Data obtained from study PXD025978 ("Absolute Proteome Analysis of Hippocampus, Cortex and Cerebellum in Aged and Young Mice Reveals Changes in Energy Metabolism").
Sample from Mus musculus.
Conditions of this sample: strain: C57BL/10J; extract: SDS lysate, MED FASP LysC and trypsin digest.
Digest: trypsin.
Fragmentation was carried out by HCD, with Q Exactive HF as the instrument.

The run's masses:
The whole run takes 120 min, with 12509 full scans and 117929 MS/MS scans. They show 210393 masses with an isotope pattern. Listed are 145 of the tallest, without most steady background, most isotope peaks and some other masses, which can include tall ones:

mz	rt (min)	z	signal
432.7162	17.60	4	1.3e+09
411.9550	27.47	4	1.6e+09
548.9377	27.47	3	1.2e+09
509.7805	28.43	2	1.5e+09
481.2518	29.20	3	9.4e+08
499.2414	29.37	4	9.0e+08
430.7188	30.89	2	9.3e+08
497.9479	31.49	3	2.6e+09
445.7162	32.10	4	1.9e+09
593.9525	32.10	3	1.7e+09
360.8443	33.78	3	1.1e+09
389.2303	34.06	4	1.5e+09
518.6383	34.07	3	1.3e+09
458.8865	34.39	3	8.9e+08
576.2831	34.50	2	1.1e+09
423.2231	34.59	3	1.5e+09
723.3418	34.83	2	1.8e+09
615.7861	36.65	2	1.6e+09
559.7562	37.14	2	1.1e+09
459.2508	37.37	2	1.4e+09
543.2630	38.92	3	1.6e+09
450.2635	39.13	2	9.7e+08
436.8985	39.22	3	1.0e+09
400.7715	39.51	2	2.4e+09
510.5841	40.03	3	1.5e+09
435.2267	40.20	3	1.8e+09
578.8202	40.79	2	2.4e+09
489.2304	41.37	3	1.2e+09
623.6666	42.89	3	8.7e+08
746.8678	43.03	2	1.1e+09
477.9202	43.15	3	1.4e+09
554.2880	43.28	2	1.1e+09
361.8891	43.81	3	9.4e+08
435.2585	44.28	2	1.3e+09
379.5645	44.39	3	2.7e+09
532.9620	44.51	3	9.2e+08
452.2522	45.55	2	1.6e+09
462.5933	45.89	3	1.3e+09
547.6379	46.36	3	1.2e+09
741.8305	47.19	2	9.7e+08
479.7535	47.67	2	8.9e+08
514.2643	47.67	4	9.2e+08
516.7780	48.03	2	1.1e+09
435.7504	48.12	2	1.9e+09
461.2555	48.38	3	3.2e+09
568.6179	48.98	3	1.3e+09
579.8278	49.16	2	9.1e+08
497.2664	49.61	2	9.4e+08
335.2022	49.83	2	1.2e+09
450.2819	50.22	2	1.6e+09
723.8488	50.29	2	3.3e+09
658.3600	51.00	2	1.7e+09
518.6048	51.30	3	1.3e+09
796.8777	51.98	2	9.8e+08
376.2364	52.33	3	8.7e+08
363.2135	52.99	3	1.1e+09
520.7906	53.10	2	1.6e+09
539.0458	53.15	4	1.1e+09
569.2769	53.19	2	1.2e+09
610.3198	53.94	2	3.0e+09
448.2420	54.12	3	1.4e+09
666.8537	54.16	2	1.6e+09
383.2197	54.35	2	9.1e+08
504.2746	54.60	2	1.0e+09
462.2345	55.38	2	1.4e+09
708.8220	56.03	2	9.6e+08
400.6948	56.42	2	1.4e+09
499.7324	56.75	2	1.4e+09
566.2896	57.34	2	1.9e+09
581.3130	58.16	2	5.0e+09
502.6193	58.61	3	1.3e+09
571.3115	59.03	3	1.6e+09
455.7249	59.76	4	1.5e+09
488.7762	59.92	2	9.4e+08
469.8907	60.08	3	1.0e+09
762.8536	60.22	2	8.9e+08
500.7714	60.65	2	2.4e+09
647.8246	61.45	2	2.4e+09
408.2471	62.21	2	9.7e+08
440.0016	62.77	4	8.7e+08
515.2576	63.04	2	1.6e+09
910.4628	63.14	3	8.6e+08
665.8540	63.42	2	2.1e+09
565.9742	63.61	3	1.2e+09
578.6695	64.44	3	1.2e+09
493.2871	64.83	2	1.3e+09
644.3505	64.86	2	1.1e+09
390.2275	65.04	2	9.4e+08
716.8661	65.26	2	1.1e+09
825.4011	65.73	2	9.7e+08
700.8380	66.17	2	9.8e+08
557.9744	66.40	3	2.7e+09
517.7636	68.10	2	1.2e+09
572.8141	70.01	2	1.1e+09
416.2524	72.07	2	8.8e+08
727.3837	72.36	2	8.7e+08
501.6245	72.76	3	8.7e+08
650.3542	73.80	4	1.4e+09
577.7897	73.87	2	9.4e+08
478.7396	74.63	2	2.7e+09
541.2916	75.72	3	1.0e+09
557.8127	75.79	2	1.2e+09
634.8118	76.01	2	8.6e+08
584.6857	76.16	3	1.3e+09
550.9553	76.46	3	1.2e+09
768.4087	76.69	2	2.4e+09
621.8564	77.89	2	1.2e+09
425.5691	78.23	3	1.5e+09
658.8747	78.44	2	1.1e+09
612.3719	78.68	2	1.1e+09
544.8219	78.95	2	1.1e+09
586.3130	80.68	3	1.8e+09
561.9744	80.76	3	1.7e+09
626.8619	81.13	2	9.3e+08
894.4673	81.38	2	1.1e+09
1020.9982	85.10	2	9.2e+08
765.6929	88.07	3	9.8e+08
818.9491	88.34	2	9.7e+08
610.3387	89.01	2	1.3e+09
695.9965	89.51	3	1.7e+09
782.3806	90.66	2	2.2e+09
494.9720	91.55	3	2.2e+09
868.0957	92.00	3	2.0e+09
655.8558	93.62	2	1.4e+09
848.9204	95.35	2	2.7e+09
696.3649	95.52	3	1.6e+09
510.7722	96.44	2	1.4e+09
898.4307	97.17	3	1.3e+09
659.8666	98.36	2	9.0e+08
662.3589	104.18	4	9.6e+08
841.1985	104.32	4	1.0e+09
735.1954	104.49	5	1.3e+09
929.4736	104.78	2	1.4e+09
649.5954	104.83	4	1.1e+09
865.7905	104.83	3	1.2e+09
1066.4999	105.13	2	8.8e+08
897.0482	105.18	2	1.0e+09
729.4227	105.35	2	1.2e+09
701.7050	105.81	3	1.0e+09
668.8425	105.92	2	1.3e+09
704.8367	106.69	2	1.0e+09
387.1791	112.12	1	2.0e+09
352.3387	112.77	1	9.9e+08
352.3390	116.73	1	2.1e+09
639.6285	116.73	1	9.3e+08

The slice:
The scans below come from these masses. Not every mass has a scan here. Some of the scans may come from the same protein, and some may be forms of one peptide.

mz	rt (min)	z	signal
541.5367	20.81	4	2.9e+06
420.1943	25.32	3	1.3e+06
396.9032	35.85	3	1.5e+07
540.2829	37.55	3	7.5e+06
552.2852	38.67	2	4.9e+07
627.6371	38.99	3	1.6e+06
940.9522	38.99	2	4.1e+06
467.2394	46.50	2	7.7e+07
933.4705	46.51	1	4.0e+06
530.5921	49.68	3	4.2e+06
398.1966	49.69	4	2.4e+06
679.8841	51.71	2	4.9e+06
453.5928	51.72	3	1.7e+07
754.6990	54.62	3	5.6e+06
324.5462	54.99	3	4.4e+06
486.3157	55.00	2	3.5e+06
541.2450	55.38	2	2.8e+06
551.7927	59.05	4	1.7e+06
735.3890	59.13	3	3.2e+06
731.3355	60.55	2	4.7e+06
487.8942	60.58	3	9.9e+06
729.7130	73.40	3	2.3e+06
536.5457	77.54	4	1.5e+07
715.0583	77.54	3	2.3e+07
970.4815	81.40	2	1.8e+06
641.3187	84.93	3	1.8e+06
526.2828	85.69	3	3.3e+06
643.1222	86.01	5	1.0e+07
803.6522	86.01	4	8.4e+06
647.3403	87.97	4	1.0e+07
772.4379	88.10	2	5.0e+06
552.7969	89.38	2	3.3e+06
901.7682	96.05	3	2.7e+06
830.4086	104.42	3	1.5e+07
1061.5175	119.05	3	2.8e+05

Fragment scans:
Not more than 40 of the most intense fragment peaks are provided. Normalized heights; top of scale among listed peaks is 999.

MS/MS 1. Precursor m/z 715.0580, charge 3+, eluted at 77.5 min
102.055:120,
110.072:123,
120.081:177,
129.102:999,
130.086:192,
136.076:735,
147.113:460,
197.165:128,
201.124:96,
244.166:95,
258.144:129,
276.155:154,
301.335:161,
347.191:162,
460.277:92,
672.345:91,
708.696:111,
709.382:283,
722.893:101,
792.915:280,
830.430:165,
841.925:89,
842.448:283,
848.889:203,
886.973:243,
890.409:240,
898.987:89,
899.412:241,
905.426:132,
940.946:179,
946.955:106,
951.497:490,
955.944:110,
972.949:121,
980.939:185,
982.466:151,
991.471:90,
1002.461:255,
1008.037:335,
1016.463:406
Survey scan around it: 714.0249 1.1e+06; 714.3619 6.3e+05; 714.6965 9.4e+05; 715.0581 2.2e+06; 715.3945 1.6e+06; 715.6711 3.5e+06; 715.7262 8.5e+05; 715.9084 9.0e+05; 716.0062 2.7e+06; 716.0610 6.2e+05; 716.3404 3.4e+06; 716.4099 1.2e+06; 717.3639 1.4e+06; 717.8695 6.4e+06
Likeliest peptide: KLELSENRISGDLEVLAEK
How sure: near certain
Source protein: Acidic leucine-rich nuclear phosphoprotein 32 family member A (Anp32a, O35381) (or a close relative)
Ions assigned: 102.055 -> imm. E; 129.102 -> y1-H2O; 130.086 -> y1-NH3; 147.113 -> y1; 258.144 -> y2-H2O; 276.155 -> y2; 347.191 -> y3; 460.277 -> y4; 709.382 -> precursor-NH3^3; 792.915 -> b14^2; 830.430 -> y15^2; 842.448 -> b15^2; 886.973 -> y16^2; 898.987 -> b16^2; 951.497 -> y17^2; 1008.037 -> y18^2

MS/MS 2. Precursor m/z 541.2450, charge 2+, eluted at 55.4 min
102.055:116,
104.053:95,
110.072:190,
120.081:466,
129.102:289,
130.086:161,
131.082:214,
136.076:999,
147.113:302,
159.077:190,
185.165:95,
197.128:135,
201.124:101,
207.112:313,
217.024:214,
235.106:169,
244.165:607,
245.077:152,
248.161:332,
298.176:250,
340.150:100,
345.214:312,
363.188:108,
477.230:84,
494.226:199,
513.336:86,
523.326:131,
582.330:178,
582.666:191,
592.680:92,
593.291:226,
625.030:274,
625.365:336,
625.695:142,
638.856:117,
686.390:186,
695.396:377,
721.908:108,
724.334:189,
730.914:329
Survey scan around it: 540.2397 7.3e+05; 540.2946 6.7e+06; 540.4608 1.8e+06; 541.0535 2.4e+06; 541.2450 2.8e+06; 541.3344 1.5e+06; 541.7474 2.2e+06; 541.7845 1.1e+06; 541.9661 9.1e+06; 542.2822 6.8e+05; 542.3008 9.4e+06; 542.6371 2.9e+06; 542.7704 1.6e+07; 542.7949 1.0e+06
Likeliest peptide: EDIMVMDTK
How sure: very likely
Source protein: Inositol 1,4,5-trisphosphate-gated calcium channel ITPR1 (Itpr1, P11881)
Ions assigned: 102.055 -> a1; 104.053 -> imm. M; 129.102 -> y1-H2O; 130.086 -> y1-NH3; 147.113 -> y1; 245.077 -> b2; 248.161 -> y2; 340.150 -> b3-H2O; 363.188 -> y3; 494.226 -> y4; 593.291 -> y5; 724.334 -> y6

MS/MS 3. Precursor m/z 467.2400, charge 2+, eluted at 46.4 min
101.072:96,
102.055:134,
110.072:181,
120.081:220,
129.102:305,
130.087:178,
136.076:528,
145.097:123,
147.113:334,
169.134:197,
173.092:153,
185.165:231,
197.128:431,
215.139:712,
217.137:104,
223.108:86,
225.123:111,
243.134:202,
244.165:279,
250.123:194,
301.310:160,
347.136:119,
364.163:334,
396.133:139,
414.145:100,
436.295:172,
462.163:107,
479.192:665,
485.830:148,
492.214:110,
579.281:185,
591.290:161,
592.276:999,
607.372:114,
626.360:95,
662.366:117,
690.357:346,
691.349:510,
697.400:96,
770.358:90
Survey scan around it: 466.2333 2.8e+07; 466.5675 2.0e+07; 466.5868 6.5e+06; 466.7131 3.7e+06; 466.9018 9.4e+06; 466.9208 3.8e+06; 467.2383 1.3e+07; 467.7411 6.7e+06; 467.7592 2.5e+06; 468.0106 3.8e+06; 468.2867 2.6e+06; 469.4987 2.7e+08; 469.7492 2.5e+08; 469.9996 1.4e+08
Likeliest peptide: ELVLDNCK
How sure: near certain
Source protein: Acidic leucine-rich nuclear phosphoprotein 32 family member A (Anp32a, O35381) (or a close relative)
Ions assigned: 102.055 -> a1; 129.102 -> y1-H2O; 130.087 -> y1-NH3; 147.113 -> y1; 215.139 -> a2; 225.123 -> b2-H2O; 243.134 -> b2; 250.123 -> y2; 347.136 -> y3-NH3; 364.163 -> y3; 462.163 -> y4-NH3; 479.192 -> y4; 592.276 -> y5; 691.349 -> y6

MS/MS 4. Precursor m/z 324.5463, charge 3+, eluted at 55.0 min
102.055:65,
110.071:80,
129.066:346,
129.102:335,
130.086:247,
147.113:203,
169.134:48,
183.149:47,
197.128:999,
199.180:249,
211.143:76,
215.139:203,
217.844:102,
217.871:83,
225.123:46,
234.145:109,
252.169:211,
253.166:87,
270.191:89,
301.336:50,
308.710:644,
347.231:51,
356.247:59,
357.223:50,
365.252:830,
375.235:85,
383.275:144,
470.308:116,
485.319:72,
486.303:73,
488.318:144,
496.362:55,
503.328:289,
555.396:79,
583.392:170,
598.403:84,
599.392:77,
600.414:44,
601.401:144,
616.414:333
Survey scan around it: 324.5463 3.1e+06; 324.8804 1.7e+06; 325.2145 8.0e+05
Likeliest peptide: EILIRLSK
How sure: near certain
Source protein: Inositol 1,4,5-trisphosphate-gated calcium channel ITPR1 (Itpr1, P11881) (or a close relative)
Ions assigned: 102.055 -> a1; 129.102 -> y1-H2O; 130.086 -> y1-NH3; 147.113 -> y1; 215.139 -> a2; 225.123 -> b2-H2O; 234.145 -> y2; 252.169 -> y4^2; 270.191 -> internal-IR; 308.710 -> y5^2; 347.231 -> y3; 356.247 -> y6-H2O^2; 357.223 -> internal-RLS; 365.252 -> y6^2; 383.275 -> internal-LIR; 470.308 -> internal-IRLS; 485.319 -> y4-H2O; 486.303 -> y4-NH3; 496.362 -> internal-ILIR; 503.328 -> y4; 598.403 -> y5-H2O; 599.392 -> y5-NH3; 616.414 -> y5

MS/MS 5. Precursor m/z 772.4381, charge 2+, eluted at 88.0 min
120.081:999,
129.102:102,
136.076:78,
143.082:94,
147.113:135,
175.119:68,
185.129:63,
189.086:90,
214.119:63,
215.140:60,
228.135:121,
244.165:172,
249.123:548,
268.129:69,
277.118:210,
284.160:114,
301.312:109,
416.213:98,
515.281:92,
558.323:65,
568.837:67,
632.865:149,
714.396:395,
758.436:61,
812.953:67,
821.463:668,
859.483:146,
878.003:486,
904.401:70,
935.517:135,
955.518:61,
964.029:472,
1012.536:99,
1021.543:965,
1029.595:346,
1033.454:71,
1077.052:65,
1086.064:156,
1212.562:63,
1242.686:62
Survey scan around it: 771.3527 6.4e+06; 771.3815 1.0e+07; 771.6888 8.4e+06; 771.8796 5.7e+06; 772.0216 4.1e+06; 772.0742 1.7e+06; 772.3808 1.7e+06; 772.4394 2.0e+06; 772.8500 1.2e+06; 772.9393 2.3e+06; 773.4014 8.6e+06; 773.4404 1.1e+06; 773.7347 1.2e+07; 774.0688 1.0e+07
Likeliest peptide: STINVGLTSISNLPK
How sure: near certain
Source protein: Acidic leucine-rich nuclear phosphoprotein 32 family member A (Anp32a, O35381)
Ions assigned: 129.102 -> y1-H2O; 147.113 -> y1; 189.086 -> b2; 244.165 -> y2; 284.160 -> b3-H2O; 416.213 -> b4; 515.281 -> b5; 558.323 -> y5; 758.436 -> y7; 859.483 -> y8; 1029.595 -> y10; 1242.686 -> y12

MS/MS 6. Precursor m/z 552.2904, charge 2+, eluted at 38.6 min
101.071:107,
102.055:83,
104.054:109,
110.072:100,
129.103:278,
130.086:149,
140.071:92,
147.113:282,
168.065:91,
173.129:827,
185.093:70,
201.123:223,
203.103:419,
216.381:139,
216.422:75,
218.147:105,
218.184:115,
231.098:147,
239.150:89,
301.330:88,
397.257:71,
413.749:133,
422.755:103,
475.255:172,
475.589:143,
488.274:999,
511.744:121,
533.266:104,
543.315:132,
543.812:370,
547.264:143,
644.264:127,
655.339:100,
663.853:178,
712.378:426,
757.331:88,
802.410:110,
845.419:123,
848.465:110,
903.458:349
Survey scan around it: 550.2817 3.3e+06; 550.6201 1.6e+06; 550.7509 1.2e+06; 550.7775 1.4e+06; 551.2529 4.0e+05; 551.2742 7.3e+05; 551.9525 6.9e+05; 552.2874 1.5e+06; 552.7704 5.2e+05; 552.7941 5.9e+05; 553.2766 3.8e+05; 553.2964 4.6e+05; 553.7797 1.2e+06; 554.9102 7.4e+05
Likeliest peptide: TVTFEEHIK
How sure: near certain
Source protein: Inositol 1,4,5-trisphosphate-gated calcium channel ITPR1 (Itpr1, P11881)
Ions assigned: 102.055 -> imm. E; 110.072 -> imm. H; 129.103 -> y1-H2O; 130.086 -> y1-NH3; 147.113 -> y1; 173.129 -> a2; 201.123 -> b2; 397.257 -> y3; 655.339 -> y5; 802.410 -> y6; 903.458 -> y7

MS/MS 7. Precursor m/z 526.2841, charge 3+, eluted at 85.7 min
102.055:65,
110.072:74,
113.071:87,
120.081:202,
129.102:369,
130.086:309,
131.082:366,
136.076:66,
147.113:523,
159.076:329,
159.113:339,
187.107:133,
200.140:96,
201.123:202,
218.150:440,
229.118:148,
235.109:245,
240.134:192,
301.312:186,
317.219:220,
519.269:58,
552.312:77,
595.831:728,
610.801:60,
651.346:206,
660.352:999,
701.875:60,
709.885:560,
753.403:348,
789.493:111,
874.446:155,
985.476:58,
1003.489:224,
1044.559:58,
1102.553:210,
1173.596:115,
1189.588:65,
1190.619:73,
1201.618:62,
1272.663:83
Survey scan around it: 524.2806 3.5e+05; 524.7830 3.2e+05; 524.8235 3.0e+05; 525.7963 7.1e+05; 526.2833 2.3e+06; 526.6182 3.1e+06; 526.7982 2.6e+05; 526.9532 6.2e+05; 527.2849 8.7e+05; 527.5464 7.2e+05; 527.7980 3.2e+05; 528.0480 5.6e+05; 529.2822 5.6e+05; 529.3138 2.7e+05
Likeliest peptide: ASVESCIRVLSDVAK
How sure: near certain
Source protein: Inositol 1,4,5-trisphosphate-gated calcium channel ITPR1 (Itpr1, P11881)
Ions assigned: 102.055 -> imm. E; 129.102 -> y1-H2O; 130.086 -> y1-NH3; 131.082 -> a2; 147.113 -> y1; 159.076 -> b2; 159.113 -> y3^2; 187.107 -> internal-SV; 200.140 -> y2-H2O; 201.123 -> y2-NH3; 218.150 -> y2; 229.118 -> internal-VE; 240.134 -> b3-H2O; 317.219 -> y3; 552.312 -> y10^2; 595.831 -> y11^2; 651.346 -> y12-H2O^2; 660.352 -> y12^2; 709.885 -> y13^2; 753.403 -> y14^2

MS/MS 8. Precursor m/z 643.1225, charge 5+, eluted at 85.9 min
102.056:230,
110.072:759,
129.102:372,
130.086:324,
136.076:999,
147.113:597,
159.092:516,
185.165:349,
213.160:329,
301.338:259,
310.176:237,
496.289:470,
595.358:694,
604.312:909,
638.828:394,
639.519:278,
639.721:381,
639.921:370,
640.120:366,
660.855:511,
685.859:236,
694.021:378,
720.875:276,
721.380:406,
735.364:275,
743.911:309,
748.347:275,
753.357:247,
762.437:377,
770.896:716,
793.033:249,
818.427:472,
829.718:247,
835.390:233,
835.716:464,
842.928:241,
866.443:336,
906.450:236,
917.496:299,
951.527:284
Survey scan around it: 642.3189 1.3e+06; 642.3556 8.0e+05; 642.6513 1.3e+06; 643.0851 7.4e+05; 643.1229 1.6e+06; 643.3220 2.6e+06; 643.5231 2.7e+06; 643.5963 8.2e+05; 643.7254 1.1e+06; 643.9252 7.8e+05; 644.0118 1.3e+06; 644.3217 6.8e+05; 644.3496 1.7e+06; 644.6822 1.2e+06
Likeliest peptide: LRPEVLQDLREHTEFTDHELQEWYK
How sure: very likely
Source protein: Hippocalcin-like protein 1 (Hpcal1, P62748)
Ions assigned: 102.056 -> imm. E; 110.072 -> imm. H; 129.102 -> y1-H2O; 130.086 -> y1-NH3; 136.076 -> imm. Y; 147.113 -> y1; 159.092 -> imm. W; 185.165 -> internal-VL-CO; 213.160 -> internal-VL; 310.176 -> y2; 496.289 -> b4; 595.358 -> b5; 639.519 -> precursor-H2O^5; 639.721 -> precursor-NH3^5; 639.921 -> precursor-NH3^5 isotope; 640.120 -> precursor-NH3^5 2nd isotope; 694.021 -> b17^3; 743.911 -> b12^2; 748.347 -> y11^2; 753.357 -> y5; 835.390 -> y19^3; 866.443 -> y6; 951.527 -> b8

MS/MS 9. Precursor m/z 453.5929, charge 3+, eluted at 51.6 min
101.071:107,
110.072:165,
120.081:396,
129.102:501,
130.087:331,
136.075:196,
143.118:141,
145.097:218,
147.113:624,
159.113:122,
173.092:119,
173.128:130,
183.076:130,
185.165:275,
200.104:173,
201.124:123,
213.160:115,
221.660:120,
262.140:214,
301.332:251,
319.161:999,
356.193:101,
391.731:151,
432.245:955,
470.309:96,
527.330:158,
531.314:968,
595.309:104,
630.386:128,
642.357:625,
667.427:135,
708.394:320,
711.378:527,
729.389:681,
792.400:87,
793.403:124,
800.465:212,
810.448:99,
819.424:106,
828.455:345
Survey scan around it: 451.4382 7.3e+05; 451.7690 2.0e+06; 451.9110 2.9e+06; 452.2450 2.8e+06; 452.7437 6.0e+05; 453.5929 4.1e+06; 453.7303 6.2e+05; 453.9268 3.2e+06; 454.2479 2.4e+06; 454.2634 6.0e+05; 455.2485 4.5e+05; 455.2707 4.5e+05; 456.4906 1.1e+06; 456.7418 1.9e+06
Likeliest peptide: LRSIGDSVVIGDK
How sure: near certain
Source protein: Inositol 1,4,5-trisphosphate-gated calcium channel ITPR1 (Itpr1, P11881)
Ions assigned: 129.102 -> y1-H2O; 130.087 -> y1-NH3; 147.113 -> y1; 173.128 -> internal-SI-CO; 185.165 -> internal-VI-CO; 201.124 -> internal-SI; 213.160 -> internal-VI; 262.140 -> y2; 319.161 -> y3; 356.193 -> b7-H2O^2; 432.245 -> y4; 470.309 -> b4; 527.330 -> b5; 531.314 -> y5; 630.386 -> y6; 642.357 -> b6; 711.378 -> b7-H2O; 729.389 -> b7; 800.465 -> a8; 810.448 -> b8-H2O; 828.455 -> b8

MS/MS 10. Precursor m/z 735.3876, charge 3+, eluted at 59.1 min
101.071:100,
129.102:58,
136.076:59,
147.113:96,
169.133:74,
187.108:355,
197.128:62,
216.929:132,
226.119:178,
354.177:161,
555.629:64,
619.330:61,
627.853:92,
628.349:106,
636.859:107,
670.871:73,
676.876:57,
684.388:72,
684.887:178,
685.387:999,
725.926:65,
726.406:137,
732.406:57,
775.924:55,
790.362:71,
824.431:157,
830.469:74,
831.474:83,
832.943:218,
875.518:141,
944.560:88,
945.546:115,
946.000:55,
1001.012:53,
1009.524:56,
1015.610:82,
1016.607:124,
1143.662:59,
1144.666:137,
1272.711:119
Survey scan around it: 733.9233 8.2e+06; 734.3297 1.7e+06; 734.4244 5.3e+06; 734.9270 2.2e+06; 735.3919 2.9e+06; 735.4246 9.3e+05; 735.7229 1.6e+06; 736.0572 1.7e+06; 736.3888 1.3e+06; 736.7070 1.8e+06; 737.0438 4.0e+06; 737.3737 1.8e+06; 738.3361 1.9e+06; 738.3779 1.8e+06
Likeliest peptide: QRIGLLGHPPHMNVNPQQPA
How sure: toss-up
Source protein: Inositol 1,4,5-trisphosphate-gated calcium channel ITPR1 (Itpr1, P11881), if the peptide is right
Ions assigned: 101.071 -> a1; 187.108 -> y2; 354.177 -> internal-PQQ; 775.924 -> b14^2; 824.431 -> b15-NH3^2; 832.943 -> b15^2; 875.518 -> b8; 1001.012 -> b18-NH3^2; 1009.524 -> b18^2

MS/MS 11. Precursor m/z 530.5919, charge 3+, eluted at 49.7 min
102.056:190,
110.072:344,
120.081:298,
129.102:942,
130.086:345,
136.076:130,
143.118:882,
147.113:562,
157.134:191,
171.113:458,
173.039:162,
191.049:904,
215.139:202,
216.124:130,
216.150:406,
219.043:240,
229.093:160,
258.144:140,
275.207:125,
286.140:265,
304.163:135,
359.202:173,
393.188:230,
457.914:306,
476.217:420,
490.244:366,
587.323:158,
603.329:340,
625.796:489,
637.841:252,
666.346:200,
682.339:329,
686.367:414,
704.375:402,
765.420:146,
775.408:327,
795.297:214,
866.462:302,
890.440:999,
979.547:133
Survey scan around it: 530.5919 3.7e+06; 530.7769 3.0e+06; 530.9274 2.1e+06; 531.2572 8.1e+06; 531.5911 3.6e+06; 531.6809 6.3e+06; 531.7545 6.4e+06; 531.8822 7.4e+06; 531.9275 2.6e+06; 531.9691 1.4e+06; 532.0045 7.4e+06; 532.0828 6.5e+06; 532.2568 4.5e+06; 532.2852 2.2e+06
Likeliest peptide: DCPTGHLTVDEFKK
How sure: near certain
Source protein: Hippocalcin-like protein 1 (Hpcal1, P62748)
Ions assigned: 102.056 -> imm. E; 110.072 -> imm. H; 120.081 -> imm. F; 129.102 -> y1-H2O; 130.086 -> y1-NH3; 147.113 -> y1; 191.049 -> a2; 219.043 -> b2; 275.207 -> y2; 393.188 -> internal-PTGH; 457.914 -> y12^3; 587.323 -> y10^2; 637.841 -> y11^2; 666.346 -> y5; 686.367 -> y12^2; 765.420 -> y6; 866.462 -> y7; 979.547 -> y8
Likely also present: AVDATLMSPR/2 at m/z 530.78, with 171.113 -> b2; 286.140 -> b3; 359.202 -> y3; 490.244 -> y4; 603.329 -> y5; 704.375 -> y6; 890.440 -> y8

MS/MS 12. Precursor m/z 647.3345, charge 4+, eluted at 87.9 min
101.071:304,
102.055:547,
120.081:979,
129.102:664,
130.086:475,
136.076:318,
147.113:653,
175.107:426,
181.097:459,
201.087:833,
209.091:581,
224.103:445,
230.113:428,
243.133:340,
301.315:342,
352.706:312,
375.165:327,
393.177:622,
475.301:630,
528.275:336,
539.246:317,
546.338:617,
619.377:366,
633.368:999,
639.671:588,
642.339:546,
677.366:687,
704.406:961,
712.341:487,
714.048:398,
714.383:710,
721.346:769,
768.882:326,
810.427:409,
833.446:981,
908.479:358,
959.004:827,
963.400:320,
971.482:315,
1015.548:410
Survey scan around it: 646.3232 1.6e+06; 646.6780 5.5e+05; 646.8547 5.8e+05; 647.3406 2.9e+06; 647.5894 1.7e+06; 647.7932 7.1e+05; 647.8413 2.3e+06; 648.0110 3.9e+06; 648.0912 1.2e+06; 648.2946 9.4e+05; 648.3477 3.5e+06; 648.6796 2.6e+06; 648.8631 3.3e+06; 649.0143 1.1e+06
Likeliest peptide: EPTTQITEEVRDQLLEASAATRK
How sure: very likely
Source protein: Inositol 1,4,5-trisphosphate-gated calcium channel ITPR1 (Itpr1, P11881)
Ions assigned: 101.071 -> imm. Q; 102.055 -> a1; 129.102 -> y1-H2O; 130.086 -> y1-NH3; 147.113 -> y1; 201.087 -> internal-EA; 209.091 -> b2-H2O; 230.113 -> internal-TQ; 243.133 -> internal-LE; 352.706 -> y7^2; 475.301 -> y4; 539.246 -> b5-H2O; 546.338 -> y5; 633.368 -> y6; 639.671 -> y17^3; 677.366 -> y18^3; 704.406 -> y7; 833.446 -> y8; 908.479 -> y16^2; 959.004 -> y17^2; 1015.548 -> y18^2

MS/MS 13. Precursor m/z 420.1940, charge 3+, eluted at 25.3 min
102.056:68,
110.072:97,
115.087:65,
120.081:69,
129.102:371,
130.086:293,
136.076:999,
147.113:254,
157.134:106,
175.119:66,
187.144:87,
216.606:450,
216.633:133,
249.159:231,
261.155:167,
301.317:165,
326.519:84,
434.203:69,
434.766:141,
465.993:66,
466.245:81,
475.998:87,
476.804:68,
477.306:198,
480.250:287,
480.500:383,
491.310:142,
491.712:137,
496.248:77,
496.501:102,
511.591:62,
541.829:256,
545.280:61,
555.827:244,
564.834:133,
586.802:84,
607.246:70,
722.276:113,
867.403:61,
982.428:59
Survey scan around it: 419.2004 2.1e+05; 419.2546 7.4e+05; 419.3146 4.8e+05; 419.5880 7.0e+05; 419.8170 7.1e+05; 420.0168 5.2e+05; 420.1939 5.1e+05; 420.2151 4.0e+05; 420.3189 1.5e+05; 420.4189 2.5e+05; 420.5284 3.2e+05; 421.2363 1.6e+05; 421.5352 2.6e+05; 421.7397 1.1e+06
Likeliest peptide: YLDGYDRDNK
How sure: likely
Source protein: Acidic leucine-rich nuclear phosphoprotein 32 family member A (Anp32a, O35381), if the peptide is right
Ions assigned: 129.102 -> y1-H2O; 130.086 -> y1-NH3; 136.076 -> imm. Y; 147.113 -> y1; 249.159 -> a2; 261.155 -> y2; 434.203 -> y7^2; 491.712 -> y8^2; 867.403 -> y7; 982.428 -> y8

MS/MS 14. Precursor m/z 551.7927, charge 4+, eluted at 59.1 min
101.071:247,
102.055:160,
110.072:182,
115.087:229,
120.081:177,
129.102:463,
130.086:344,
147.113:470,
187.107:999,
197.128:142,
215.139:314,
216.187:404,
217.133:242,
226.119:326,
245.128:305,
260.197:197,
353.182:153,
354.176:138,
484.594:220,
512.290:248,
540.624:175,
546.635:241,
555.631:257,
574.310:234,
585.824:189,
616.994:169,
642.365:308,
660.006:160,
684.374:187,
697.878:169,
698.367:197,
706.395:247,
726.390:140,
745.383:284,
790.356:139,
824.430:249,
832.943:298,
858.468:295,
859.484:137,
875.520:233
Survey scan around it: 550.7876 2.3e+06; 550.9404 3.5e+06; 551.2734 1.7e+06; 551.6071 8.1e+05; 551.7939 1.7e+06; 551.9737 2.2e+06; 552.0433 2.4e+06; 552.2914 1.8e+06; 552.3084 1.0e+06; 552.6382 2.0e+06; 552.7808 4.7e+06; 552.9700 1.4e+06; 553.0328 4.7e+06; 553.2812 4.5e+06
Likeliest peptide: QRIGLLGHPPHMNVNPQQPA
How sure: toss-up
Source protein: Inositol 1,4,5-trisphosphate-gated calcium channel ITPR1 (Itpr1, P11881), if the peptide is right
Ions assigned: 101.071 -> a1; 110.072 -> imm. H; 187.107 -> y2; 354.176 -> internal-PQQ; 484.594 -> b13^3; 555.631 -> b15^3; 726.390 -> b13^2; 824.430 -> b15-NH3^2; 832.943 -> b15^2; 875.520 -> b8

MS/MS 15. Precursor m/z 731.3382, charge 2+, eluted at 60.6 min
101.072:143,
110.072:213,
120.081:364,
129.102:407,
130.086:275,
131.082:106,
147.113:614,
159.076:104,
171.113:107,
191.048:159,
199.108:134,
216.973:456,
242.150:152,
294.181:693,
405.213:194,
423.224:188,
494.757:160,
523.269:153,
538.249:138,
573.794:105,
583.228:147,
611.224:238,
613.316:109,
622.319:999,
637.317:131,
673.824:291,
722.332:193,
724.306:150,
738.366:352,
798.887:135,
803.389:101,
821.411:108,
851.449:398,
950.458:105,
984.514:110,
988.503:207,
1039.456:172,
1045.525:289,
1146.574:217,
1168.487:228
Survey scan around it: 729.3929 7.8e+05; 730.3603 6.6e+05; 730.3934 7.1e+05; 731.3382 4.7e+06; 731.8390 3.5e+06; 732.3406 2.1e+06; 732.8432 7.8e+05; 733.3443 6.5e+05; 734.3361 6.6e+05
Against scan 11, the neutral mass is about 128.09 Da lighter. The peaks in common include scan 11's y1. Moved by the same mass, divided by the ion's charge: scan 11's y5 to 538.249 (y4 here), y6 to 637.317 (y5 here), y7 to 738.366 (y6 here), y8 to 851.449 (y7 here), y10^2 to 523.269 (y9^2 here).
Likeliest peptide: DCPTGHLTVDEFK
How sure: near certain
Source protein: Hippocalcin-like protein 1 (Hpcal1, P62748)
Ions assigned: 110.072 -> imm. H; 120.081 -> imm. F; 129.102 -> y1-H2O; 130.086 -> y1-NH3; 131.082 -> internal-TG-CO; 147.113 -> y1; 159.076 -> internal-TG; 171.113 -> internal-PT-CO; 191.048 -> a2; 199.108 -> internal-PT; 294.181 -> y2; 405.213 -> y3-H2O; 423.224 -> y3; 494.757 -> y8^2; 523.269 -> y9^2; 538.249 -> y4; 573.794 -> y10^2; 583.228 -> a6; 611.224 -> b6; 613.316 -> y11-H2O^2; 622.319 -> y11^2; 637.317 -> y5; 673.824 -> y12^2; 722.332 -> precursor-H2O^2; 724.306 -> b7; 738.366 -> y6; 851.449 -> y7; 988.503 -> y8; 1039.456 -> b10; 1045.525 -> y9; 1146.574 -> y10; 1168.487 -> b11

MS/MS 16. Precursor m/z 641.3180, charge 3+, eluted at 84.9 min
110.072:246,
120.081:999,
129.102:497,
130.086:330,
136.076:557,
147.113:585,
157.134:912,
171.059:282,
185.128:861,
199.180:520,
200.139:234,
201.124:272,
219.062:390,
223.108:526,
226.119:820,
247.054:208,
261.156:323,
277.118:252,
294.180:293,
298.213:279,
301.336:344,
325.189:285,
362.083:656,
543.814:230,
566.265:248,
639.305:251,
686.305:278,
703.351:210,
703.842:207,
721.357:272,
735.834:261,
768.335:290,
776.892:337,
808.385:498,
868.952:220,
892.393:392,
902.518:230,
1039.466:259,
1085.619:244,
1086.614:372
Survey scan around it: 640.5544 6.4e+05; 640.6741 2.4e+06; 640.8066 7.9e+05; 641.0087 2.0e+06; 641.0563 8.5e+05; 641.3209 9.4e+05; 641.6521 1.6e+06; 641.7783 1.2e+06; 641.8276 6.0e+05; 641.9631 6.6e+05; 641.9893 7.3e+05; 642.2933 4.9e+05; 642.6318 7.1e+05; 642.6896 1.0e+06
Likeliest peptide: LLPQVMYLD(-18.01)GYDRDNK
How sure: long shot
Competing matches: LLPQVMYLDGYD(-18.01)RDNK, long shot; LLPQVMYLDGYDRD(-18.01)NK, long shot
The doubt is over which residue is modified.
Source protein: Acidic leucine-rich nuclear phosphoprotein 32 family member A (Anp32a, O35381), if the peptide is right
Ions assigned under the best match: 129.102 -> y1-H2O; 130.086 -> y1-NH3; 136.076 -> imm. Y; 147.113 -> y1; 199.180 -> a2; 261.156 -> y2; 686.305 -> y11^2; 735.834 -> y12^2

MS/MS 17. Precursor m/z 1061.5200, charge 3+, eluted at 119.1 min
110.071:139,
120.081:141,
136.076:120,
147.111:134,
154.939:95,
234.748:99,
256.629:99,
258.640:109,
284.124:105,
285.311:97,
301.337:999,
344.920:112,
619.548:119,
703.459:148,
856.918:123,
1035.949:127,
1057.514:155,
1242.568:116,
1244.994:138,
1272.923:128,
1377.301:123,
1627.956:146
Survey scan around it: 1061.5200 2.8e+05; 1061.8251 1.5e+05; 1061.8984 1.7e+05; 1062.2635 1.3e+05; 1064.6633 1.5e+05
Likeliest peptide: unassigned

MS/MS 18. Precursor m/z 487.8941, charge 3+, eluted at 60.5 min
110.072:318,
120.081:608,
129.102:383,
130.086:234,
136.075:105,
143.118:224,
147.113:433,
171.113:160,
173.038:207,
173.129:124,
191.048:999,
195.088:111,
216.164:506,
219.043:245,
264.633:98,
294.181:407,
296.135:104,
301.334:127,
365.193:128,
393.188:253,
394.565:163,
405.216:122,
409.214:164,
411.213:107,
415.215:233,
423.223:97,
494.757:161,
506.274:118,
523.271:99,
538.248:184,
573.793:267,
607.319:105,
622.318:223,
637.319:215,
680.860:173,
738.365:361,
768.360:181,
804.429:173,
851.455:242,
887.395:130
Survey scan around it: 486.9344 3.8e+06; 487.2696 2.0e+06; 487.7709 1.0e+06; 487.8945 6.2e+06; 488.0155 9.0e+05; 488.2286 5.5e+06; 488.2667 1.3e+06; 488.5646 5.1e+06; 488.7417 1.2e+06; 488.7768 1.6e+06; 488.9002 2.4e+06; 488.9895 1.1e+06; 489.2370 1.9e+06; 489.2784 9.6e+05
The same neutral mass as scan 15, in a different charge state and at about the same time. Shared peaks include that scan's y4, y5, y6, y7, y8^2, y9^2, y10^2 and y11^2.
Likeliest peptide: DCPTGHLTVDEFK
How sure: near certain
Source protein: Hippocalcin-like protein 1 (Hpcal1, P62748)
Ions assigned: 110.072 -> imm. H; 120.081 -> imm. F; 129.102 -> y1-H2O; 130.086 -> y1-NH3; 147.113 -> y1; 191.048 -> a2; 195.088 -> internal-GH; 219.043 -> b2; 294.181 -> y2; 296.135 -> internal-TGH; 393.188 -> internal-PTGH; 405.216 -> y3-H2O; 415.215 -> y11^3; 423.223 -> y3; 494.757 -> y8^2; 506.274 -> internal-PTGHL; 523.271 -> y9^2; 538.248 -> y4; 573.793 -> y10^2; 607.319 -> internal-PTGHLT; 622.318 -> y11^2; 637.319 -> y5; 738.365 -> y6; 851.455 -> y7

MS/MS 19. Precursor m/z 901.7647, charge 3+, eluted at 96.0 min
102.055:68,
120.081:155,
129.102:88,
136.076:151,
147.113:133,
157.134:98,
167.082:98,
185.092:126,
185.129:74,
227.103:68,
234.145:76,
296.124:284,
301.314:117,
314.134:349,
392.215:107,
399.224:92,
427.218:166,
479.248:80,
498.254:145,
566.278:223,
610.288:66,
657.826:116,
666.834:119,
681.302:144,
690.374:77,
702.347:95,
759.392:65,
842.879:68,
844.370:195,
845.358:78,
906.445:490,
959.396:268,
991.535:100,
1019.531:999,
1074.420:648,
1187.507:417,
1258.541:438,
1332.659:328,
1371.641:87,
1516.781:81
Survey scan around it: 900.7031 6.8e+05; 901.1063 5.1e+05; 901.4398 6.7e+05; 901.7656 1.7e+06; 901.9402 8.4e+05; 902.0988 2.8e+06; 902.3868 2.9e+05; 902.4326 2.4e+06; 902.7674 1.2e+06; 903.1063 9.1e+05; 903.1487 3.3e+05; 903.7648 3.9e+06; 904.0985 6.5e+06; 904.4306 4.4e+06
Likeliest peptide: YARLWSEIPSEIAIDDYDSSGTSK
How sure: near certain
Source protein: Inositol 1,4,5-trisphosphate-gated calcium channel ITPR1 (Itpr1, P11881)
Ions assigned: 102.055 -> imm. E; 129.102 -> y1-H2O; 136.076 -> imm. Y; 147.113 -> y1; 157.134 -> internal-IA-CO; 167.082 -> internal-PS-H2O; 185.092 -> internal-PS; 185.129 -> internal-IA; 234.145 -> y2; 296.124 -> internal-PSE-H2O; 314.134 -> internal-PSE; 392.215 -> y4; 427.218 -> internal-SEIP; 479.248 -> y5; 498.254 -> internal-PSEIA; 566.278 -> y6; 657.826 -> b11-H2O^2; 666.834 -> b11^2; 681.302 -> y7; 690.374 -> b5; 759.392 -> b6-H2O; 842.879 -> y16^2; 844.370 -> y8; 906.445 -> b7; 959.396 -> y9; 991.535 -> a8; 1019.531 -> b8; 1074.420 -> y10; 1187.507 -> y11; 1258.541 -> y12; 1332.659 -> b11; 1371.641 -> y13; 1516.781 -> b13

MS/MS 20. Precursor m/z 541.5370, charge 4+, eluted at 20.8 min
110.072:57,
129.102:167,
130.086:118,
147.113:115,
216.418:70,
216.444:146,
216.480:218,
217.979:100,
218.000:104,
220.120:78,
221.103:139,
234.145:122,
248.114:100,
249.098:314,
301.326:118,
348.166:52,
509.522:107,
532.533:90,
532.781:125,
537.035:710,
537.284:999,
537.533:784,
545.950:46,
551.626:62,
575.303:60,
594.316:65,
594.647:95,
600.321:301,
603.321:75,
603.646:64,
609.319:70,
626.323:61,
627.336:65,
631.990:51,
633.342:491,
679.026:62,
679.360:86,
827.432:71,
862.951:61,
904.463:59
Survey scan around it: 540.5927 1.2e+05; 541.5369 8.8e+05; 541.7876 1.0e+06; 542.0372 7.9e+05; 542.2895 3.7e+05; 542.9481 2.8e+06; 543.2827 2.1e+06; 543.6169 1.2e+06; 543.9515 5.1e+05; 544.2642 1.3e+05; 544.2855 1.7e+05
Likeliest peptide: QHVFLRTTGRQSATSATSSK
How sure: very likely
Source protein: Inositol 1,4,5-trisphosphate-gated calcium channel ITPR1 (Itpr1, P11881)
Ions assigned: 110.072 -> imm. H; 129.102 -> y1-H2O; 130.086 -> y1-NH3; 147.113 -> y1; 234.145 -> y2; 248.114 -> b2-H2O; 249.098 -> b2-NH3; 348.166 -> b3-NH3; 509.522 -> y19^4; 537.035 -> precursor-H2O^4; 537.284 -> precursor-NH3^4; 537.533 -> precursor-NH3^4 isotope; 600.321 -> y17^3; 633.342 -> y18^3; 679.026 -> y19^3; 679.360 -> y19^3 isotope; 827.432 -> b15-NH3^2; 862.951 -> b16-NH3^2

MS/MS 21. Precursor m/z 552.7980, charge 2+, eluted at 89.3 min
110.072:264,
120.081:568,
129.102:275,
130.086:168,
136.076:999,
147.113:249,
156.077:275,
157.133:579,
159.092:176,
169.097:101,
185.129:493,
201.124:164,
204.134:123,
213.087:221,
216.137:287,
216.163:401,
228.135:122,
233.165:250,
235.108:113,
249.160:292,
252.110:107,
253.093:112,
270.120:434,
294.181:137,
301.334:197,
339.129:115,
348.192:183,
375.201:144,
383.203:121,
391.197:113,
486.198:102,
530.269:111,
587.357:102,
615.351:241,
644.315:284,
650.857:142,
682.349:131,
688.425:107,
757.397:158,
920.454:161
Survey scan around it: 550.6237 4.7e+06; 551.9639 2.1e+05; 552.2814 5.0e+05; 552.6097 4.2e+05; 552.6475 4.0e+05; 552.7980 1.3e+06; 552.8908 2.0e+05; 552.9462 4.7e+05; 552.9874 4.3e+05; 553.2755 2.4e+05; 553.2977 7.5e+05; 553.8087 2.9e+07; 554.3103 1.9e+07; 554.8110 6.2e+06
Likeliest peptide: IAYINFLNH
How sure: near certain
Source protein: Inositol 1,4,5-trisphosphate-gated calcium channel ITPR1 (Itpr1, P11881)
Ions assigned: 110.072 -> imm. H; 120.081 -> imm. F; 136.076 -> imm. Y; 156.077 -> y1; 157.133 -> a2; 185.129 -> b2; 228.135 -> internal-IN; 235.108 -> internal-AY; 252.110 -> y2-H2O; 253.093 -> y2-NH3; 270.120 -> y2; 348.192 -> b3; 375.201 -> internal-INF; 383.203 -> y3; 391.197 -> internal-YIN; 530.269 -> y4; 644.315 -> y5; 757.397 -> y6; 920.454 -> y7

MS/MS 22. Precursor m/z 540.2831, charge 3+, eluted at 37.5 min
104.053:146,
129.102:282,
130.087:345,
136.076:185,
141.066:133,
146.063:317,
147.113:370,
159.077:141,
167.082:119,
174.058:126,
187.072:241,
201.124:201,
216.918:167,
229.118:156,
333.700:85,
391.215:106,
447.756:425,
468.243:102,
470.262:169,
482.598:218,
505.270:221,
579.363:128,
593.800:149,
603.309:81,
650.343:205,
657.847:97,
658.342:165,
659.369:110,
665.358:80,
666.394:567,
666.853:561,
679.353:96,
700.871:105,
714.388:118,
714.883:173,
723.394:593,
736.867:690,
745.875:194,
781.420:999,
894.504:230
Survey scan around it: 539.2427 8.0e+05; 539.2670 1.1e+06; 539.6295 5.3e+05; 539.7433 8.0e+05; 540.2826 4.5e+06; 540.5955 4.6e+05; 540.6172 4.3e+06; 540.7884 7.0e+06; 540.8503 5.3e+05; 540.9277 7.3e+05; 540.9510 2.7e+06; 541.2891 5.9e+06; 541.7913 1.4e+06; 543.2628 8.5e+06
Likeliest peptide: (+42.01)-MLSSRAQAARTAADK
How sure: very likely
Source protein: Ubiquitin carboxyl-terminal hydrolase 30 (Usp30, Q3UN04)
Ions assigned: 104.053 -> imm. M; 129.102 -> y1-H2O; 130.087 -> y1-NH3; 146.063 -> a1; 147.113 -> y1; 174.058 -> b1; 201.124 -> internal-LS; 482.598 -> y14^3; 657.847 -> y13-H2O^2; 658.342 -> y13-NH3^2; 666.853 -> y13^2; 679.353 -> b13^2; 714.388 -> y7-H2O; 714.883 -> y14-NH3^2; 723.394 -> y14^2; 736.867 -> b14^2
Likely also present: ADIDSYRIK/2 at m/z 540.79, with 187.072 -> b2; 579.363 -> y4; 666.394 -> y5; 781.420 -> y6; 894.504 -> y7

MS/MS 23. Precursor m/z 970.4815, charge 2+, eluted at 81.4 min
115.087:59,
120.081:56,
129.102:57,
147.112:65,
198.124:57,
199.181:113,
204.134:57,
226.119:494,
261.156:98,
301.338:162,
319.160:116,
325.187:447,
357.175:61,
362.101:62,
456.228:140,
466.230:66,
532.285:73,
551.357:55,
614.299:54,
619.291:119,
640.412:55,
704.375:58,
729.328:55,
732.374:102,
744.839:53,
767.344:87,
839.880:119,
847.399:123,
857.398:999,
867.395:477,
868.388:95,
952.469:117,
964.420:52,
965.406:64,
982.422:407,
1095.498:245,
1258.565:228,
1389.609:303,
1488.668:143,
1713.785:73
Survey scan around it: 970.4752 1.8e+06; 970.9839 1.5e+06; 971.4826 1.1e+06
Likeliest peptide: LLPQVMYLDGYDRDNK
How sure: near certain
Source protein: Acidic leucine-rich nuclear phosphoprotein 32 family member A (Anp32a, O35381)
Ions assigned: 129.102 -> y1-H2O; 147.112 -> y1; 198.124 -> internal-PQ-CO; 199.181 -> a2; 226.119 -> internal-PQ; 261.156 -> y2; 325.187 -> internal-PQV; 456.228 -> internal-PQVM; 532.285 -> y4; 551.357 -> b5; 619.291 -> internal-PQVMY; 732.374 -> internal-PQVMYL; 744.839 -> y12^2; 857.398 -> y14^2; 867.395 -> y7; 964.420 -> y8-H2O; 965.406 -> y8-NH3; 982.422 -> y8; 1095.498 -> y9; 1258.565 -> y10; 1389.609 -> y11; 1488.668 -> y12; 1713.785 -> y14

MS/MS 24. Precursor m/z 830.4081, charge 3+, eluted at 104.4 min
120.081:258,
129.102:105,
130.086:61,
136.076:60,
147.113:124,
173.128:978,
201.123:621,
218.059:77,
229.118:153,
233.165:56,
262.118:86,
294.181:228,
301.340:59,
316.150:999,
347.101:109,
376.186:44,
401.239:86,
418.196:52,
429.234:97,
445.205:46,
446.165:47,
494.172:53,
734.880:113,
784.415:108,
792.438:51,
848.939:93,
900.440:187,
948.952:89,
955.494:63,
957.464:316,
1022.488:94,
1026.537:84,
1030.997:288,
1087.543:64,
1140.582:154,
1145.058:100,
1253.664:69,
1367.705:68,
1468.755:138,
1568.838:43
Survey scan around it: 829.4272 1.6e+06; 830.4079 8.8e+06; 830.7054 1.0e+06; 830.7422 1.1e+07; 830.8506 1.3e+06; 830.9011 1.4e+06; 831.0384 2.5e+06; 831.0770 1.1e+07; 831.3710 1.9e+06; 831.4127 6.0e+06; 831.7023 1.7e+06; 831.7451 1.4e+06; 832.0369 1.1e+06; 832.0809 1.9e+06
Likeliest peptide: SLDLFNCEVTNLNAYRENVFK
How sure: near certain
Source protein: Acidic leucine-rich nuclear phosphoprotein 32 family member A (Anp32a, O35381)
Ions assigned: 120.081 -> imm. F; 129.102 -> y1-H2O; 130.086 -> y1-NH3; 136.076 -> imm. Y; 147.113 -> y1; 173.128 -> a2; 201.123 -> b2; 218.059 -> internal-NC; 229.118 -> internal-LD; 262.118 -> internal-FN; 294.181 -> y2; 316.150 -> b3; 347.101 -> internal-NCE; 376.186 -> internal-DLF; 401.239 -> a4; 429.234 -> b4; 494.172 -> internal-FNCE; 734.880 -> y12^2; 784.415 -> y13^2; 792.438 -> y6; 848.939 -> y14^2; 900.440 -> y15^2; 948.952 -> y16-NH3^2; 955.494 -> y7; 957.464 -> y16^2; 1022.488 -> y17-NH3^2; 1026.537 -> y8; 1030.997 -> y17^2; 1087.543 -> y18^2; 1140.582 -> y9; 1145.058 -> y19^2; 1253.664 -> y10; 1367.705 -> y11; 1468.755 -> y12

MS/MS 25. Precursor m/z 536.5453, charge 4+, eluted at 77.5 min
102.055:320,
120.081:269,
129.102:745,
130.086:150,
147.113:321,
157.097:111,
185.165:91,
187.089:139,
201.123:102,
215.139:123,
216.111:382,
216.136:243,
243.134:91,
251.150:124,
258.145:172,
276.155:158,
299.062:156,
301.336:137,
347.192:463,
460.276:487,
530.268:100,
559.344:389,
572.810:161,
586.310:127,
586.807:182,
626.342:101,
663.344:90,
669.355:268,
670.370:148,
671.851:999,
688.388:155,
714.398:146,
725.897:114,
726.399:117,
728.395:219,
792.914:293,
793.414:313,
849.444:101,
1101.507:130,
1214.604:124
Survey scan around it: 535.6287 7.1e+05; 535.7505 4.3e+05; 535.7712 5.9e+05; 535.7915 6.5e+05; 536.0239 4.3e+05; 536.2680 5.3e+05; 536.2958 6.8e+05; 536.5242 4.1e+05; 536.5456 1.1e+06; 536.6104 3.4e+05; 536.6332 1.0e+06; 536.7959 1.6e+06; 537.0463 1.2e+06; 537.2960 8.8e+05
The same neutral mass as scan 1, in a different charge state and at about the same time. The peaks in common include scan 1's b14^2, y1, y2, y3 and y4.
Likeliest peptide: KLELSENRISGDLEVLAEK
How sure: very likely
Source protein: Acidic leucine-rich nuclear phosphoprotein 32 family member A (Anp32a, O35381) (or a close relative)
Ions assigned: 102.055 -> imm. E; 129.102 -> y1-H2O; 130.086 -> y1-NH3; 147.113 -> y1; 201.123 -> internal-LS; 215.139 -> internal-LE-CO; 243.134 -> internal-LE; 258.145 -> y2-H2O; 276.155 -> y2; 347.192 -> y3; 460.276 -> y4; 559.344 -> y5; 663.344 -> b12-NH3^2; 670.370 -> y6-H2O; 671.851 -> b12^2; 688.388 -> y6; 728.395 -> b13^2; 792.914 -> b14^2; 793.414 -> b14^2 isotope

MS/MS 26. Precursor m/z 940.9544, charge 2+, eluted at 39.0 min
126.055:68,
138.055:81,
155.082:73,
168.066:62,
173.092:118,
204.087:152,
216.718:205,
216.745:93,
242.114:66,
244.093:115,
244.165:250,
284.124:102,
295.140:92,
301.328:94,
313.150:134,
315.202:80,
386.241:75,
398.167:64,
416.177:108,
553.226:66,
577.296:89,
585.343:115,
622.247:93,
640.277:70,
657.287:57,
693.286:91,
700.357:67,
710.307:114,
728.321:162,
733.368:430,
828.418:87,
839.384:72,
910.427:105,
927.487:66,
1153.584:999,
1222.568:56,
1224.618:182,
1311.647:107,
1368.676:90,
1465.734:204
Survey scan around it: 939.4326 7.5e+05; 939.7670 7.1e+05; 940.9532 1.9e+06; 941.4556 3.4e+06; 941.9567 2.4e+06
Likeliest peptide: ATENPGSAPEVQDAQAAPK
How sure: near certain
Source protein: Ubiquitin carboxyl-terminal hydrolase 30 (Usp30, Q3UN04)
Ions assigned: 155.082 -> b2-H2O; 173.092 -> b2; 242.114 -> internal-PGS; 244.093 -> internal-EN; 244.165 -> y2; 284.124 -> b3-H2O; 313.150 -> internal-PGSA; 315.202 -> y3; 386.241 -> y4; 398.167 -> b4-H2O; 416.177 -> b4; 553.226 -> b6-NH3; 577.296 -> y11^2; 657.287 -> b7; 700.357 -> y7; 710.307 -> b8-H2O; 728.321 -> b8; 733.368 -> y15^2; 828.418 -> y8; 927.487 -> y9; 1153.584 -> y11; 1224.618 -> y12; 1311.647 -> y13; 1368.676 -> y14; 1465.734 -> y15

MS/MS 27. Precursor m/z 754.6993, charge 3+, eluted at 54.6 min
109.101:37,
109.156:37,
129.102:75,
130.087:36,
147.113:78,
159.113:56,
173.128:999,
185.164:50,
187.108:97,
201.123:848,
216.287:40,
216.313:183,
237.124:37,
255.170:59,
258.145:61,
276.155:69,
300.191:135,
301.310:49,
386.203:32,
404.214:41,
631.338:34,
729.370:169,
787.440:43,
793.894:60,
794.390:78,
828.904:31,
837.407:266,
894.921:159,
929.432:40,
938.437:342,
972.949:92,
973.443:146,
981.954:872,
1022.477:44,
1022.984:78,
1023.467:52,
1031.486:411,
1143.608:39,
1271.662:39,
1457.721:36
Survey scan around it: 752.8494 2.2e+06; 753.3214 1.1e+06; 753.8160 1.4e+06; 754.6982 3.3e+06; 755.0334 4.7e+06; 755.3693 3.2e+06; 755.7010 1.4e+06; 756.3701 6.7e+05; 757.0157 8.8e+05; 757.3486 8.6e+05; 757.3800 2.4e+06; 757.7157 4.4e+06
Likeliest peptide: SLVSSDSEGEQNELRNLQEK
How sure: near certain
Source protein: Inositol 1,4,5-trisphosphate-gated calcium channel ITPR1 (Itpr1, P11881)
Ions assigned: 129.102 -> y1-H2O; 130.087 -> y1-NH3; 147.113 -> y1; 159.113 -> internal-VS-CO; 173.128 -> a2; 187.108 -> internal-VS; 201.123 -> b2; 258.145 -> y2-H2O; 276.155 -> y2; 300.191 -> b3; 386.203 -> y3-H2O; 404.214 -> y3; 631.338 -> y5; 729.370 -> y12^2; 787.440 -> y6; 793.894 -> y13^2; 794.390 -> y13^2 isotope; 837.407 -> y14^2; 894.921 -> y15^2; 929.432 -> y16-H2O^2; 938.437 -> y16^2; 972.949 -> y17-H2O^2; 973.443 -> y17-NH3^2; 981.954 -> y17^2; 1022.477 -> y18-H2O^2; 1022.984 -> y18-H2O^2 isotope; 1031.486 -> y18^2; 1143.608 -> y9; 1271.662 -> y10; 1457.721 -> y12

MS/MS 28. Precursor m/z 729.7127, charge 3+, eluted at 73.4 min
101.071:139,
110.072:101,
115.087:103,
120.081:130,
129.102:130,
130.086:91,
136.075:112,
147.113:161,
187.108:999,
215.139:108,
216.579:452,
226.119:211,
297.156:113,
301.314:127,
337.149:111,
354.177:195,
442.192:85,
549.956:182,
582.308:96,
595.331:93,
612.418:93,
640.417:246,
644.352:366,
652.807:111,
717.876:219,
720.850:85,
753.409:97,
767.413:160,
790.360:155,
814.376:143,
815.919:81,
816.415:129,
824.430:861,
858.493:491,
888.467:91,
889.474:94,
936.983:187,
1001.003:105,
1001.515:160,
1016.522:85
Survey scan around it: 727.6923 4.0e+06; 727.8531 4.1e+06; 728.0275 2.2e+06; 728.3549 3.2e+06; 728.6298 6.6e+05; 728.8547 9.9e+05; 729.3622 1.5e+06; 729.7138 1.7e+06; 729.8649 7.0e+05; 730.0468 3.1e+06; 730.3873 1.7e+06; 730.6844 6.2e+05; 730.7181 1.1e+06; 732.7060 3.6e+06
Likeliest peptide: (-17.03)-QRIGLLGHPPHMNVNPQQPA
How sure: very likely
Source protein: Inositol 1,4,5-trisphosphate-gated calcium channel ITPR1 (Itpr1, P11881)
Ions assigned: 101.071 -> imm. Q; 110.072 -> imm. H; 187.108 -> y2; 226.119 -> internal-PQ; 297.156 -> y3-H2O; 354.177 -> internal-PQQ; 595.331 -> b11^2; 717.876 -> b13^2; 767.413 -> b14^2; 815.919 -> b15-NH3^2; 816.415 -> b15-NH3^2 isotope; 824.430 -> b15^2; 858.493 -> b8; 936.983 -> b17^2; 1001.003 -> b18^2

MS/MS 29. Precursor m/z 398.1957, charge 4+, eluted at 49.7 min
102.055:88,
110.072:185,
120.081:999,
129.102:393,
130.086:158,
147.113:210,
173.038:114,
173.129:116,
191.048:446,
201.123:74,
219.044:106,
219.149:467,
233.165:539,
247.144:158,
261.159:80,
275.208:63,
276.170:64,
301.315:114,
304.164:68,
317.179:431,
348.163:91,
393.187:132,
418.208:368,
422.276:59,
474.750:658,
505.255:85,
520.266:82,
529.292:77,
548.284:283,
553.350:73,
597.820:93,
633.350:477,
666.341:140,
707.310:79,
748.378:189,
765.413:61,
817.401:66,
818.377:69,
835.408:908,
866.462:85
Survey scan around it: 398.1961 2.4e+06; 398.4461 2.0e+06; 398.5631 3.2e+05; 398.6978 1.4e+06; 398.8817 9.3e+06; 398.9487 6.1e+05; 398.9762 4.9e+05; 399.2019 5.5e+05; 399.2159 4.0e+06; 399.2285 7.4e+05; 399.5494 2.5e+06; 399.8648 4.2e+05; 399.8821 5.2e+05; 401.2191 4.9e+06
Same neutral mass as scan 11, in a different charge state and at about the same time. The peaks in common include that scan's b2, y1, y2, y5, y6 and y7.
Likeliest peptide: DCPTGHLTVDEFKK
How sure: near certain
Source protein: Hippocalcin-like protein 1 (Hpcal1, P62748)
Ions assigned: 102.055 -> imm. E; 110.072 -> imm. H; 120.081 -> imm. F; 129.102 -> y1-H2O; 130.086 -> y1-NH3; 147.113 -> y1; 191.048 -> a2; 219.044 -> b2; 275.208 -> y2; 393.187 -> internal-PTGH; 422.276 -> y3; 666.341 -> y5; 765.413 -> y6; 866.462 -> y7

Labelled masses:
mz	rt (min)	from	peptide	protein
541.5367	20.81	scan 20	QHVFLRTTGRQSATSATSSK	Itpr1
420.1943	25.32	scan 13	YLDGYDRDNK (uncertain)	Anp32a, if the peptide is right
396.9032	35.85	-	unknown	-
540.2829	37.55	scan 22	(+42.01)-MLSSRAQAARTAADK	Usp30
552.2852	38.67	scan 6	TVTFEEHIK	Itpr1
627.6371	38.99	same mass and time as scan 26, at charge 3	ATENPGSAPEVQDAQAAPK	Usp30
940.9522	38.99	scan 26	ATENPGSAPEVQDAQAAPK	Usp30
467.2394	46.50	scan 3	ELVLDNCK	Anp32a (or a close relative)
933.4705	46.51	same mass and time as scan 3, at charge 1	ELVLDNCK	Anp32a (or a close relative)
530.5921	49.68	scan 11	DCPTGHLTVDEFKK	Hpcal1
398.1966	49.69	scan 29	DCPTGHLTVDEFKK	Hpcal1
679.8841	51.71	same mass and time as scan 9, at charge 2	LRSIGDSVVIGDK	Itpr1
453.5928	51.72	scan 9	LRSIGDSVVIGDK	Itpr1
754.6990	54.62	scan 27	SLVSSDSEGEQNELRNLQEK	Itpr1
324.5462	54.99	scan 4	EILIRLSK	Itpr1 (or a close relative)
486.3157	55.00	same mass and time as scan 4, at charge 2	EILIRLSK	Itpr1 (or a close relative)
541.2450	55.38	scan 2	EDIMVMDTK	Itpr1
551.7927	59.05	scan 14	QRIGLLGHPPHMNVNPQQPA (uncertain)	Itpr1, if the peptide is right
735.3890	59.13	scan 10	QRIGLLGHPPHMNVNPQQPA (uncertain)	Itpr1, if the peptide is right
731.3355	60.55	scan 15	DCPTGHLTVDEFK	Hpcal1
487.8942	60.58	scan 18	DCPTGHLTVDEFK	Hpcal1
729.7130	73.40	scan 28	(-17.03)-QRIGLLGHPPHMNVNPQQPA	Itpr1
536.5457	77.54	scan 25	KLELSENRISGDLEVLAEK	Anp32a (or a close relative)
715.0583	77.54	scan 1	KLELSENRISGDLEVLAEK	Anp32a (or a close relative)
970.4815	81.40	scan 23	LLPQVMYLDGYDRDNK	Anp32a
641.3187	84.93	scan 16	LLPQVMYLD(-18.01)GYDRDNK (only a guess)	Anp32a, if the peptide is right
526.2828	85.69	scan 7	ASVESCIRVLSDVAK	Itpr1
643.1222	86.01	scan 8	LRPEVLQDLREHTEFTDHELQEWYK	Hpcal1
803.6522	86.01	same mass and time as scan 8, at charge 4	LRPEVLQDLREHTEFTDHELQEWYK	Hpcal1
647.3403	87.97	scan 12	EPTTQITEEVRDQLLEASAATRK	Itpr1
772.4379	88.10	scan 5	STINVGLTSISNLPK	Anp32a
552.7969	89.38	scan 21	IAYINFLNH	Itpr1
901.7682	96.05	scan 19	YARLWSEIPSEIAIDDYDSSGTSK	Itpr1
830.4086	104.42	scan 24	SLDLFNCEVTNLNAYRENVFK	Anp32a
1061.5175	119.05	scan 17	unknown	-

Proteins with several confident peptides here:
- Scans 1, 3, 5, 23, 24 and 25: 5 peptides of Acidic leucine-rich nuclear phosphoprotein 32 family member A (Anp32a, O35381). These scans cover residues 21-28, 48-62, 68-86 and 117-153 of its 247 residues. 2 of the peptides could also come from a close relative. Scans 13 and 16 may belong here too.
- Scans 2, 4, 6, 7, 9, 12, 19, 20, 21, 27 and 28: 11 peptides of Inositol 1,4,5-trisphosphate-gated calcium channel ITPR1 (Itpr1, P11881). These scans cover residues 169-181, 260-279, 803-826, 963-971, 1178-1185, 1420-1428, 1530-1544, 1902-1924, 2624-2632, 2681-2700 and 2730-2749 of its 2749 residues. 1 of the peptides could also come from a close relative. Scans 10 and 14 may belong here too.
- Scans 8, 11, 15, 18 and 29: 3 peptides of Hippocalcin-like protein 1 (Hpcal1, P62748). These scans cover residues 8-32 and 37-50 of its 193 residues.
- Scans 22 and 26: 2 peptides of Ubiquitin carboxyl-terminal hydrolase 30 (Usp30, Q3UN04). These scans cover residues 1-15 and 370-388 of its 517 residues.